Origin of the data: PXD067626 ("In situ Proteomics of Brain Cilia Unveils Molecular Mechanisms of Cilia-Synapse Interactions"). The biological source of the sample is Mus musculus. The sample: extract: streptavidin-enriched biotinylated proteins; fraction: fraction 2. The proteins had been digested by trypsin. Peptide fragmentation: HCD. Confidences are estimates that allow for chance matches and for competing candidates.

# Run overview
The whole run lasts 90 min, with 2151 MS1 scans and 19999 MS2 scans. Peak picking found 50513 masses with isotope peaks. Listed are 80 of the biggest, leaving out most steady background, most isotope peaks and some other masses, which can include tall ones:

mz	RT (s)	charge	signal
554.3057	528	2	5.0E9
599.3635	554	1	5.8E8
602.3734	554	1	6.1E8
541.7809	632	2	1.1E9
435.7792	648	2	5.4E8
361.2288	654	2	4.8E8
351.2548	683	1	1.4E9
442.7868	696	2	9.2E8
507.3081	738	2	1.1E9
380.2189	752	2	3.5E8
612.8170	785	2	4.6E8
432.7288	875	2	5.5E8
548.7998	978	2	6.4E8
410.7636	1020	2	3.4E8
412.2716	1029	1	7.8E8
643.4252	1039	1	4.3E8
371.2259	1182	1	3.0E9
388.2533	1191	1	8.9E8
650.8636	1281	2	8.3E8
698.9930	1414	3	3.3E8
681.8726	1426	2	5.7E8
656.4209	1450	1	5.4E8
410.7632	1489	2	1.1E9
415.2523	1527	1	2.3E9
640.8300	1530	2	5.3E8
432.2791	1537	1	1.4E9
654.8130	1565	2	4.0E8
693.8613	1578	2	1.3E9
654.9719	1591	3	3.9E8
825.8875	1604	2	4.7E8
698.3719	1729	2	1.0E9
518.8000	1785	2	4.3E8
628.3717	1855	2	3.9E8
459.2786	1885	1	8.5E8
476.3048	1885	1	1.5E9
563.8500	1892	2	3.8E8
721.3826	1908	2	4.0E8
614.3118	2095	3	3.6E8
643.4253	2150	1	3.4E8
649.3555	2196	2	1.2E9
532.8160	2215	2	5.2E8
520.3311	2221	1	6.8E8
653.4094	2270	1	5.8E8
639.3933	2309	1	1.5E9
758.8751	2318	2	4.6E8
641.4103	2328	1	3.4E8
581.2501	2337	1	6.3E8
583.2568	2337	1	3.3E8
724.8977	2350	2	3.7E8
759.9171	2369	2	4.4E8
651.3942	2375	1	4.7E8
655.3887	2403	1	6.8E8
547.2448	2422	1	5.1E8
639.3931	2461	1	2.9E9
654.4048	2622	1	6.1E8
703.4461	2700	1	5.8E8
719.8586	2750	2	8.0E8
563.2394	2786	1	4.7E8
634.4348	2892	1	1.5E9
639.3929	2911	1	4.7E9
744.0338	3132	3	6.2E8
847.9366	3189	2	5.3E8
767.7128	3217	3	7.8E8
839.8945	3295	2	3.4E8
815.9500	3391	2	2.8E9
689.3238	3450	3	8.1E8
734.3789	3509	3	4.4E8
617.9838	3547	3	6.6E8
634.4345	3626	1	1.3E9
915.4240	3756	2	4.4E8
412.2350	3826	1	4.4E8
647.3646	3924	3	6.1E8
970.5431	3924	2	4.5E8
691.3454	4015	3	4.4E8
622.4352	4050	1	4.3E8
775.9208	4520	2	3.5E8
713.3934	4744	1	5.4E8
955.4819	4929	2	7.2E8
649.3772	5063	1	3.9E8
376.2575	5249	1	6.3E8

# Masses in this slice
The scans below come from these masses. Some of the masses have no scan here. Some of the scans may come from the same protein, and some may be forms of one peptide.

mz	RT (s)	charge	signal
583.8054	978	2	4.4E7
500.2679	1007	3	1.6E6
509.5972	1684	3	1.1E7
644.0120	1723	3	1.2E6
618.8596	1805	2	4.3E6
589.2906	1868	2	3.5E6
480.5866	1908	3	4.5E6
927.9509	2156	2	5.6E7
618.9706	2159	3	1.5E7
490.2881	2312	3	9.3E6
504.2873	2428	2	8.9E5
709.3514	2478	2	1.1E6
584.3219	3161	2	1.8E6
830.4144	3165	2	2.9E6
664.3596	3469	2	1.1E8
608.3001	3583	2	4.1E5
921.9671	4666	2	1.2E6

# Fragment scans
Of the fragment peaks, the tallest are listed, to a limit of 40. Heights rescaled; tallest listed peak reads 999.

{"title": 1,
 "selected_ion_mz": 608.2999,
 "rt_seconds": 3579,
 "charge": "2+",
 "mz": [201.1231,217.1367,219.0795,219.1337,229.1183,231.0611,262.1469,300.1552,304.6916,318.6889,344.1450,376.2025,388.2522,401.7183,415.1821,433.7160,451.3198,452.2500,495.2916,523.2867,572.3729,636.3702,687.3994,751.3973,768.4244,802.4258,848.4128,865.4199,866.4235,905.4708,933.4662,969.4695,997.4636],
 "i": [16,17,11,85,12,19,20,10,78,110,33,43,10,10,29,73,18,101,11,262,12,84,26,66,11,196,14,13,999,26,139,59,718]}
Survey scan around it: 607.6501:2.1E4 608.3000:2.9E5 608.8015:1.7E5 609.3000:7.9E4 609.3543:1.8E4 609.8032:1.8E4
Ions assigned: [(866.4235, "b5"), (997.4636, "b6"), (523.2867, "b2"), (802.4258, "b5-CH4SO"), (933.4662, "b6-CH4SO"), (452.2500, "b1"), (219.1337, "y2"), (636.3702, "b3"), (751.3973, "b4"), (969.4695, "a6"), (344.1450, "int. LDD"), (415.1821, "int. ALDD"), (687.3994, "b4-CH4SO"), (231.0611, "int. DD"), (201.1231, "y2-H2O"), (848.4128, "b5-H2O"), (572.3729, "b3-CH4SO"), (229.1183, "int. LD"), (495.2916, "a2"), (300.1552, "int. ALD")]
Sequences that fit:
- (tmtpro)-M(ox)ALDDMIS: 99%

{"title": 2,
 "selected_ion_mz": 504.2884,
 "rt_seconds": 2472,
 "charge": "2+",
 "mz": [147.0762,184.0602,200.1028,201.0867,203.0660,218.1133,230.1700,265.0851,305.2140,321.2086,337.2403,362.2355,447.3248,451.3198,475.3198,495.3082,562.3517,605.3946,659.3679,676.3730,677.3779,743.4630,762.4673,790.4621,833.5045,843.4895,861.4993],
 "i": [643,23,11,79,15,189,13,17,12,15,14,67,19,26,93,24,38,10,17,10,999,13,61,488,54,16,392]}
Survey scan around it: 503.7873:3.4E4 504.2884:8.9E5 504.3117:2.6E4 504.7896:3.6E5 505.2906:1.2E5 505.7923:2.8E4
Ions assigned: [(677.3779, "b4"), (147.0762, "y1"), (790.4621, "b5"), (861.4993, "b6"), (218.1133, "y2"), (475.3198, "b2"), (201.0867, "y2-NH3"), (362.2355, "b1"), (762.4673, "a5"), (833.5045, "a6"), (562.3517, "b3"), (447.3248, "a2"), (659.3679, "b4-H2O"), (843.4895, "b6-H2O"), (203.0660, "int. SD"), (305.2140, "intact tag"), (200.1028, "y2-H2O")]
Sequences that fit:
- (tmtpro)-GISDLAQ: 99%

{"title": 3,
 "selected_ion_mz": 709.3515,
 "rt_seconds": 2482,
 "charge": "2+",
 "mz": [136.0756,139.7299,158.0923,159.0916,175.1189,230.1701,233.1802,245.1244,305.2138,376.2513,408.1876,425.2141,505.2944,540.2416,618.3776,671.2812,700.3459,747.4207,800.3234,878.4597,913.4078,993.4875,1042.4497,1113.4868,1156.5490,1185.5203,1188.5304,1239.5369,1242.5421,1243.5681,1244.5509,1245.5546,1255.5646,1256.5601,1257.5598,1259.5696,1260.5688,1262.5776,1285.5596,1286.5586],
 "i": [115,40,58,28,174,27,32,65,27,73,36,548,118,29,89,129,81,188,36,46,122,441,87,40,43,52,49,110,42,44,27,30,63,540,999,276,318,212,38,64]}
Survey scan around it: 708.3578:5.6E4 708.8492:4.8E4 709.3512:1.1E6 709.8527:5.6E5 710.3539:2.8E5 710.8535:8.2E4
Ions assigned: [(425.2141, "y3"), (993.4875, "b6"), (747.4207, "b4"), (175.1189, "y1"), (671.2812, "y5"), (913.4078, "y7"), (505.2944, "b2"), (136.0756, "imm Y"), (618.3776, "b3"), (1042.4497, "y8"), (700.3459, "prec-H2O++"), (376.2513, "b1"), (245.1244, "y2-NH3"), (158.0923, "y1-NH3"), (878.4597, "b5"), (1156.5490, "b7"), (408.1876, "y3-NH3"), (800.3234, "y6"), (540.2416, "y4"), (305.2138, "intact tag")]
Sequences that fit:
- (tmtpro)-AEIEMDYSR: 99%

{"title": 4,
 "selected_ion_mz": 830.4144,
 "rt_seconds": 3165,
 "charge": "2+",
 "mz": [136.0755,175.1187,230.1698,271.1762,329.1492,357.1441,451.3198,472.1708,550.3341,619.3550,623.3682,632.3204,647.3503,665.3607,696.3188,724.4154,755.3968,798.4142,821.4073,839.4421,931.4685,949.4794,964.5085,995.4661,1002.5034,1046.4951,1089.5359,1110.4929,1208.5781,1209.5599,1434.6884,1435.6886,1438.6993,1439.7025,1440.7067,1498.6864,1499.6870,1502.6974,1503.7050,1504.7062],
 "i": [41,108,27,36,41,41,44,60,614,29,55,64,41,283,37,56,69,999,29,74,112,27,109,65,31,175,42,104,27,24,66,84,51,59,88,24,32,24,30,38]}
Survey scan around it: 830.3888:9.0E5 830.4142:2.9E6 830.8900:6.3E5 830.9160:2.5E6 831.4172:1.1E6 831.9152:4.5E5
Ions assigned: [(798.4142, "prec-CH4SO++"), (550.3341, "y4"), (665.3607, "y5"), (1046.4951, "b7-CH4SO"), (931.4685, "b6-CH4SO"), (964.5085, "y8"), (175.1187, "y1"), (1110.4929, "b7"), (995.4661, "b6"), (632.3204, "b3-CH4SO"), (136.0755, "imm Y"), (696.3188, "b3"), (271.1762, "y2-NH3"), (821.4073, "prec-H2O++"), (1208.5781, "y10"), (1209.5599, "b8-CH4SO")]
Sequences that fit:
- (tmtpro)-M(ox)EDALDN(deam)YVIR: 99%

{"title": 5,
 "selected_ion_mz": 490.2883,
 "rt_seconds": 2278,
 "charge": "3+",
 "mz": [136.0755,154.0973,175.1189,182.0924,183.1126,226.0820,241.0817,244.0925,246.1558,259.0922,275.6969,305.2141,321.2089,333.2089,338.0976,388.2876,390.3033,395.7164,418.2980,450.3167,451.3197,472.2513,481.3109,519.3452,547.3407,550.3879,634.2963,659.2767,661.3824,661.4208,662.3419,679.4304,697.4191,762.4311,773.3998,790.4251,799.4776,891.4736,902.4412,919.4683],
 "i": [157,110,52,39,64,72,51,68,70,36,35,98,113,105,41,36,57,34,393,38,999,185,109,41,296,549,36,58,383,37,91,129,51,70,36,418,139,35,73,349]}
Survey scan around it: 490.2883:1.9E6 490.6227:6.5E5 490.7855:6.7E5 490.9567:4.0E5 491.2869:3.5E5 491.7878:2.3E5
Ions assigned: [(451.3197, "y1"), (550.3879, "y2"), (790.4251, "b4"), (418.2980, "b1"), (661.3824, "b3"), (919.4683, "b5"), (547.3407, "b2"), (679.4304, "y3"), (305.2141, "intact tag"), (902.4412, "b5-NH3"), (226.0820, "int. EN-H2O"), (762.4311, "a4"), (244.0925, "int. EN"), (390.3033, "a1"), (241.0817, "int. EE-H2O"), (519.3452, "a2"), (661.4208, "y3-H2O"), (773.3998, "b4-NH3"), (259.0922, "int. EE"), (275.6969, "y2++"), (891.4736, "a5")]
Sequences that fit:
- (tmtpro)-IENEEVK(tmtpro): 99%

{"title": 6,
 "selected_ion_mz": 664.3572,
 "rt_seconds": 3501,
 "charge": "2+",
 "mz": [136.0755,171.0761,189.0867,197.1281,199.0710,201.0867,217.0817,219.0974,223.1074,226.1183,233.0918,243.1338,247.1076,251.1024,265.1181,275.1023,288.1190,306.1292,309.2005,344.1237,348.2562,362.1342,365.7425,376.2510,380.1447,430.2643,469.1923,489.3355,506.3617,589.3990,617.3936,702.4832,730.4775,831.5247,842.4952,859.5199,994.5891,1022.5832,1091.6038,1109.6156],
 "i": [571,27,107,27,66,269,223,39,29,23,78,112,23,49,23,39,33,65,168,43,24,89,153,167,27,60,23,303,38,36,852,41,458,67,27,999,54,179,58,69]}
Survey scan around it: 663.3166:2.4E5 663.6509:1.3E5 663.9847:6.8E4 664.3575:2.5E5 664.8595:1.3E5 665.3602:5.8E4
Ions assigned: [(859.5199, "b5"), (617.3936, "b3"), (136.0755, "imm Y"), (730.4775, "b4"), (489.3355, "b2"), (201.0867, "y2-H2O"), (217.0817, "int. SE"), (1022.5832, "b6"), (376.2510, "b1"), (243.1338, "int. LE"), (189.0867, "int. SE-CO"), (362.1342, "int. EYS-H2O"), (233.0918, "int. YS-H2O"), (1109.6156, "b7"), (831.5247, "a5"), (199.0710, "int. SE-H2O"), (306.1292, "y3"), (1091.6038, "b7-H2O"), (994.5891, "a6"), (251.1024, "int. YS"), (702.4832, "a4"), (219.0974, "y2"), (589.3990, "a3"), (288.1190, "y3-H2O"), (223.1074, "int. YS-CO"), (842.4952, "b5-NH3"), (380.1447, "int. EYS"), (348.2562, "a1"), (469.1923, "y4")]
Sequences that fit:
- (tmtpro)-AIQLEYSEA: 99%

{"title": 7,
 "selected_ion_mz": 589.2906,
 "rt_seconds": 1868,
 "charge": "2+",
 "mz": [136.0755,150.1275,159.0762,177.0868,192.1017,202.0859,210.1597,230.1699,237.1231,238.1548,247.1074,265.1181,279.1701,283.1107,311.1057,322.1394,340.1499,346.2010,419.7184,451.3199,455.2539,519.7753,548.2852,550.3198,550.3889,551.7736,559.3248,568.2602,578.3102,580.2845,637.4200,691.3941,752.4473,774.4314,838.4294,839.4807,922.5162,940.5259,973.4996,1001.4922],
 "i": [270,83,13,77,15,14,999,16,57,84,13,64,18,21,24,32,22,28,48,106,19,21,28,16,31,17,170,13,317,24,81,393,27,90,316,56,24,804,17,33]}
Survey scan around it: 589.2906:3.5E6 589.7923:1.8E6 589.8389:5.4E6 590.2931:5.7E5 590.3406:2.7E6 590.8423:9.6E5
Ions assigned: [(691.3941, "b4"), (578.3102, "b3"), (838.4294, "b5"), (136.0755, "imm Y"), (774.4314, "b5-CH4SO"), (177.0868, "y2"), (1001.4922, "b6"), (322.1394, "y3-H2O"), (580.2845, "prec-H2O++"), (340.1499, "y3"), (973.4996, "a6"), (550.3198, "a3"), (159.0762, "y2-H2O")]
Sequences that fit:
- (tmtpro)-GTDIM(ox)YTG: 99%

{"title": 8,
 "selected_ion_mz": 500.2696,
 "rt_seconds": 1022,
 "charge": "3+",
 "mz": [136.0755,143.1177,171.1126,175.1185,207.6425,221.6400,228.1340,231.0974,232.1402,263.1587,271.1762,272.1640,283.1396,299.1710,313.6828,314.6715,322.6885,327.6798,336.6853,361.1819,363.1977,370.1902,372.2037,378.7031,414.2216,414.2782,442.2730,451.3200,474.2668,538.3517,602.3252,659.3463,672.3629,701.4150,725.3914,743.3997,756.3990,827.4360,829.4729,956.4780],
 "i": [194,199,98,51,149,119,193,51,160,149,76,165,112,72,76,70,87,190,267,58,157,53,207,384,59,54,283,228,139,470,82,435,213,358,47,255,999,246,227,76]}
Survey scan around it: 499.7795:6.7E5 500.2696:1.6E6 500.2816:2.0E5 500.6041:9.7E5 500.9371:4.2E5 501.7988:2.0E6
Ions assigned: [(756.3990, "y7"), (659.3463, "y6"), (378.7031, "y7++"), (442.2730, "b1"), (336.6853, "b3++"), (743.3997, "b4"), (827.4360, "y8"), (672.3629, "b3"), (372.2037, "b4++"), (327.6798, "b3-H2O++"), (272.1640, "b2++"), (232.1402, "y2"), (363.1977, "b4-H2O++"), (263.1587, "b2-H2O++"), (474.2668, "y4"), (221.6400, "b1++"), (283.1396, "int. PGQ"), (602.3252, "y5"), (956.4780, "y9"), (299.1710, "int. GQL"), (414.2216, "y8++"), (361.1819, "y3"), (414.2782, "a1"), (370.1902, "y7-NH3++"), (231.0974, "int. TE"), (175.1185, "y1"), (725.3914, "b4-H2O")]
Sequences that fit:
- (tmtpro)-HTEAPGQLEGR: 99%

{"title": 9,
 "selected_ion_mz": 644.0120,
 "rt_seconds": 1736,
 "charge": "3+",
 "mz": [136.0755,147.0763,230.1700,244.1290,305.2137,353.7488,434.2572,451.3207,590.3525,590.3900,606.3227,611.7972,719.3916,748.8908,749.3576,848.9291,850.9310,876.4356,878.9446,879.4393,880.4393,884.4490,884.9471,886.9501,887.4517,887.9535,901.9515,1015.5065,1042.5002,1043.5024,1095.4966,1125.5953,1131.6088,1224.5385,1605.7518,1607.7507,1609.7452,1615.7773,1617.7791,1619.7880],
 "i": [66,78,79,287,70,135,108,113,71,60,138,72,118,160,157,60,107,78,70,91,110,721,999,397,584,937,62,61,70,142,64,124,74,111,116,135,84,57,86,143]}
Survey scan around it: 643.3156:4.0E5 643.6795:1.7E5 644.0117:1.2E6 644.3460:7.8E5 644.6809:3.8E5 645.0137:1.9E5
Ions assigned: [(748.8908, "y10++"), (606.3227, "y7++"), (353.7488, "y3++"), (719.3916, "b4"), (451.3207, "y1"), (1224.5385, "b8"), (434.2572, "b1"), (590.3525, "b3"), (305.2137, "intact tag"), (1095.4966, "b7"), (590.3900, "y2-NH3")]
Sequences that fit:
- (tmtpro)-EGVESC(cam)EEVRK(tmtpro): 99%

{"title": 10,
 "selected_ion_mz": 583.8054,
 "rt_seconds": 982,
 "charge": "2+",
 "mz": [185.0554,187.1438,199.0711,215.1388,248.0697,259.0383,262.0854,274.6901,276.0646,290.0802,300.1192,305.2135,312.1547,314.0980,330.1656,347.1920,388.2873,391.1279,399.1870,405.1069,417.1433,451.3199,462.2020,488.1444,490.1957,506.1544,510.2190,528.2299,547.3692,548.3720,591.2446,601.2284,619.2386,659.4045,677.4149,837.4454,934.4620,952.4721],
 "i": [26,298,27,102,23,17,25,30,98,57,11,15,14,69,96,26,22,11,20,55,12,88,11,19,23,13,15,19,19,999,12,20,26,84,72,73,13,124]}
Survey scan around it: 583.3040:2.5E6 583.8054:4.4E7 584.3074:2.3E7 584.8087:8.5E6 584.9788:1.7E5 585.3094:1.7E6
Ions assigned: [(548.3720, "y2"), (187.1438, "a2"), (952.4721, "y5"), (215.1388, "b2"), (276.0646, "int. DC(cam)"), (330.1656, "b3"), (451.3199, "y1"), (659.4045, "y3-H2O"), (837.4454, "y4"), (677.4149, "y3"), (290.0802, "int. C(cam)E"), (405.1069, "int. DC(cam)E"), (619.2386, "b5"), (262.0854, "int. C(cam)E-CO"), (248.0697, "int. DC(cam)-CO"), (490.1957, "b4"), (601.2284, "b5-H2O"), (305.2135, "intact tag"), (312.1547, "b3-H2O"), (934.4620, "y5-H2O"), (591.2446, "a5"), (462.2020, "a4")]
Sequences that fit:
- TLDC(cam)EPK(tmtpro): 99%

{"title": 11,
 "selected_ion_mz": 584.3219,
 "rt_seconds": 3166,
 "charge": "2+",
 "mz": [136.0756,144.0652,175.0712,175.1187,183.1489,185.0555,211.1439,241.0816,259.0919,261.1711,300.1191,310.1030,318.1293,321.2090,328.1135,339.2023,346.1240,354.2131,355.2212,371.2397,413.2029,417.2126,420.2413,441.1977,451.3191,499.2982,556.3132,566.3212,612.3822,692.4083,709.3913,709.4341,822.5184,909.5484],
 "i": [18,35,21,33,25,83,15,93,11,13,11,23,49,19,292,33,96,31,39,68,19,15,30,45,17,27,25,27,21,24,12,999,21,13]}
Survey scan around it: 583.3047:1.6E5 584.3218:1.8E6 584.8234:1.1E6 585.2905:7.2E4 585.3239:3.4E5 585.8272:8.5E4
Ions assigned: [(709.4341, "y6"), (328.1135, "b3-H2O"), (346.1240, "b3"), (241.0816, "b2-H2O"), (371.2397, "y3"), (318.1293, "a3"), (441.1977, "b4-H2O"), (355.2212, "y6++"), (144.0652, "b1"), (339.2023, "int. PLQ"), (175.1187, "y1"), (354.2131, "y3-NH3"), (499.2982, "y4"), (183.1489, "int. IP-CO"), (692.4083, "y6-NH3"), (612.3822, "y5"), (822.5184, "y7"), (413.2029, "int. DSIP"), (211.1439, "int. IP"), (909.5484, "y8"), (259.0919, "b2")]
Sequences that fit:
- (ac)-TDSIPLQPVR: 99%

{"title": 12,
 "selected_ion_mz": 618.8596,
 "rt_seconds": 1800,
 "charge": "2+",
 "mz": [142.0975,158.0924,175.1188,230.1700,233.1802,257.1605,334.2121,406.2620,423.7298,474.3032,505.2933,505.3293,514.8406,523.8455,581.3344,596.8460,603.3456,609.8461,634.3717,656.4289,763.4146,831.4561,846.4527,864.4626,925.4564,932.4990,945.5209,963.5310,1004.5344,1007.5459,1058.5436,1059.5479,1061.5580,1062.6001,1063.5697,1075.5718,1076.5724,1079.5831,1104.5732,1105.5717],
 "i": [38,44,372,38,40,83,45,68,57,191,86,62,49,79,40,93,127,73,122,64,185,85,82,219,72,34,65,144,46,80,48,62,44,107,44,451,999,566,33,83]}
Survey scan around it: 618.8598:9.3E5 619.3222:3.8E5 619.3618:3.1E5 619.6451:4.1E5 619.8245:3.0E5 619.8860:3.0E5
Ions assigned: [(175.1188, "y1"), (474.3032, "y4"), (763.4146, "b4"), (963.5310, "b6"), (603.3456, "y5"), (634.3717, "b3"), (1062.6001, "b7"), (831.4561, "y7"), (257.1605, "y2-NH3"), (406.2620, "b1"), (945.5209, "b6-H2O"), (158.0924, "y1-NH3")]
Sequences that fit:
- (tmtpro)-TEVELSVR: 95%

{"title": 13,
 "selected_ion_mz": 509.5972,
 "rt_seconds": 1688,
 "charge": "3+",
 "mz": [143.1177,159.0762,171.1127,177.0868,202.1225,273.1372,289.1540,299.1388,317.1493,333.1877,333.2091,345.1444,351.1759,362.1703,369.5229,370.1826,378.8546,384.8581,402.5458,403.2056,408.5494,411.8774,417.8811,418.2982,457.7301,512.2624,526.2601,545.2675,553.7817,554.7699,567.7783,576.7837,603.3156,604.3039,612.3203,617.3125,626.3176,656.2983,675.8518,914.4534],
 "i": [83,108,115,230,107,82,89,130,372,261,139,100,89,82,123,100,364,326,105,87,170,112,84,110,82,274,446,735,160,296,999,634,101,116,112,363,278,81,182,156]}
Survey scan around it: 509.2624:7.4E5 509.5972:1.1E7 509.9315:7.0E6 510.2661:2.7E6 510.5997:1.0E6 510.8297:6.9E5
Ions assigned: [(567.7783, "b7-H2O++"), (576.7837, "b7++"), (526.2601, "b6++"), (617.3125, "b8-H2O++"), (626.3176, "b8++"), (177.0868, "y2"), (675.8518, "b9++"), (914.4534, "b5"), (171.1127, "int. VA"), (418.2982, "b1"), (159.0762, "y2-H2O"), (143.1177, "int. VA-CO"), (457.7301, "b5++")]
Sequences that fit:
- (tmtpro)-LHDEDHTVVAS: 99%

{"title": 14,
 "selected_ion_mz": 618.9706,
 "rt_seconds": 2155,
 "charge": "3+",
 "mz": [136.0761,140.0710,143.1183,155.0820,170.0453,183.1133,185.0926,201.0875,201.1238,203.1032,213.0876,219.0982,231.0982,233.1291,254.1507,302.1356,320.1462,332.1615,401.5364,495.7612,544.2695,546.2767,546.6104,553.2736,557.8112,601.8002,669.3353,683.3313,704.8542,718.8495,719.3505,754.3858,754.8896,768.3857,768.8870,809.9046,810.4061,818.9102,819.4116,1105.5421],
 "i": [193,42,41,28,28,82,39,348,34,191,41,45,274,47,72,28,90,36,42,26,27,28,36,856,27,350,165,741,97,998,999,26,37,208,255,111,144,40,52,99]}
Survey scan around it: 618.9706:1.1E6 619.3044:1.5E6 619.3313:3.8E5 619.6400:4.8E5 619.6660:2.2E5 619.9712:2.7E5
Ions assigned: [(719.3505, "b10++ isotope"), (718.8495, "b10++"), (553.2736, "b7++"), (683.3313, "b9++"), (601.8002, "b8++"), (201.0875, "y2-H2O"), (231.0982, "int. TE"), (768.8870, "b11++ isotope"), (768.3857, "b11++"), (136.0761, "imm Y"), (203.1032, "int. TE-CO"), (810.4061, "b12-H2O++ isotope"), (809.9046, "b12-H2O++"), (1105.5421, "b7"), (320.1462, "y3"), (183.1133, "int. VT-H2O"), (819.4116, "b12++ isotope"), (219.0982, "y2"), (213.0876, "int. DP"), (818.9102, "b12++"), (185.0926, "int. PS"), (332.1615, "int. PYA"), (201.1238, "int. VT"), (302.1356, "y3-H2O"), (544.2695, "b7-H2O++"), (495.7612, "b6++")]
Sequences that fit:
- (tmtpro)-RPSANC(cam)DPYAVTEA: 99%

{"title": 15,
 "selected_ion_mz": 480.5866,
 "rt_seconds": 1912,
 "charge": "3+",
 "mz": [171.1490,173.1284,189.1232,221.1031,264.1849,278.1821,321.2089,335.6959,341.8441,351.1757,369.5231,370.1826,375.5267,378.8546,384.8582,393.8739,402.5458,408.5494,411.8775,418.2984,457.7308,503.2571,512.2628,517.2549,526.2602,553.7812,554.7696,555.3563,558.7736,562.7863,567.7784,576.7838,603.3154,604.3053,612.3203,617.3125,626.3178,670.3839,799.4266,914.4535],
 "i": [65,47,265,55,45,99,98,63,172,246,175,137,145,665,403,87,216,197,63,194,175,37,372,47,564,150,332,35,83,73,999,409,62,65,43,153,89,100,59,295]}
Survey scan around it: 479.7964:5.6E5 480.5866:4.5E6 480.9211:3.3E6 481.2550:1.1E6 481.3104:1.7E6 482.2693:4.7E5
Relative to scan 13, this peptide measures about 87.03 Da lighter. The peaks in common include scan 13's b1, b5, b5++, b6++, b7++ and b8++.
Ions assigned: [(567.7784, "b7-H2O++"), (526.2602, "b6++"), (576.7838, "b7++"), (914.4535, "b5"), (189.1232, "y2"), (418.2984, "b1"), (457.7308, "b5++"), (617.3125, "b8-H2O++"), (670.3839, "b3"), (278.1821, "b2++"), (626.3178, "b8++"), (335.6959, "b3++"), (799.4266, "b4"), (517.2549, "b6-H2O++"), (555.3563, "b2")]
Sequences that fit:
- (tmtpro)-LHDEDHTVVA: 99%

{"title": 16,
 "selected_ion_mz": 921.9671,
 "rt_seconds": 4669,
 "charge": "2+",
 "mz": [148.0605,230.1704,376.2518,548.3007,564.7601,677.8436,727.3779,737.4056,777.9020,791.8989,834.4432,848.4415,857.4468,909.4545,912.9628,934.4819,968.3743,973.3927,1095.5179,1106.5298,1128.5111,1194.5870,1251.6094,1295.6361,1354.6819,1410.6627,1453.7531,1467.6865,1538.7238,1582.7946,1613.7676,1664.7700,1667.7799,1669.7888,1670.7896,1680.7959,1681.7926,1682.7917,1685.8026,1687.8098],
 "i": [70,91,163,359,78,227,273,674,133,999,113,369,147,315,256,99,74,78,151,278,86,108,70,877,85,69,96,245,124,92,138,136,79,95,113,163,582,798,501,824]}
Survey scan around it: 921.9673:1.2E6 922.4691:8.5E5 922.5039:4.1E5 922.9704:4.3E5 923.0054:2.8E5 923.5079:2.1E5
Ions assigned: nothing assigned
Sequences that fit: none found

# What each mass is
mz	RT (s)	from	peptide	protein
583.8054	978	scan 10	TLDC(cam)EPK(tmtpro)	Glul
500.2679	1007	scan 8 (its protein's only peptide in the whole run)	(tmtpro)-HTEAPGQLEGR	Inpp5e (rests on one peptide)
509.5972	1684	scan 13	(tmtpro)-LHDEDHTVVAS	Pcca
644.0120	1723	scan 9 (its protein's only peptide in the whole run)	(tmtpro)-EGVESC(cam)EEVRK(tmtpro)	Gpc5 (rests on one peptide)
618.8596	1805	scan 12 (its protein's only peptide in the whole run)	(tmtpro)-TEVELSVR	Aldh16a1 (rests on one peptide)
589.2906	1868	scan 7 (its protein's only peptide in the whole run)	(tmtpro)-GTDIM(ox)YTG	Slc25a5 (rests on one peptide)
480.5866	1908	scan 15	(tmtpro)-LHDEDHTVVA	Pcca
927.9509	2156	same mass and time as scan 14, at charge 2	(tmtpro)-RPSANC(cam)DPYAVTEA	Glul
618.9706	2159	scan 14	(tmtpro)-RPSANC(cam)DPYAVTEA	Glul
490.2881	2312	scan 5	(tmtpro)-IENEEVK(tmtpro)	Srgap2
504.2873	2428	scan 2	(tmtpro)-GISDLAQ	Cct3
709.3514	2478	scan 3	(tmtpro)-AEIEMDYSR	Srgap2
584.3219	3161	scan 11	(ac)-TDSIPLQPVR	Atp9a
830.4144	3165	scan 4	(tmtpro)-M(ox)EDALDN(deam)YVIR	Pcca
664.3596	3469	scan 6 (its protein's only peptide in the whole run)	(tmtpro)-AIQLEYSEA	Psmd3 (rests on one peptide)
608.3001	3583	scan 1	(tmtpro)-M(ox)ALDDMIS	Cct3
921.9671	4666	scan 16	unknown	-

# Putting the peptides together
- Scans 1 and 2: 2 peptides of T-complex protein 1 subunit gamma (Cct3, P80318). These scans cover residues 128-135 and 295-301 of its 545 residues.
- Scans 3 and 5: 2 peptides of SLIT-ROBO Rho GTPase-activating protein 2 (Srgap2, Q91Z67). These scans cover residues 57-65 and 382-388 of its 1071 residues.
- Scans 4, 13 and 15: 3 peptides of Propionyl-CoA carboxylase alpha chain, mitochondrial (Pcca, Q91ZA3). These scans cover residues 462-472 and 561-571 of its 724 residues.
- Scans 10 and 14: 2 peptides of Glutamine synthetase (Glul, P15105). These scans cover residues 46-52 and 341-354 of its 373 residues.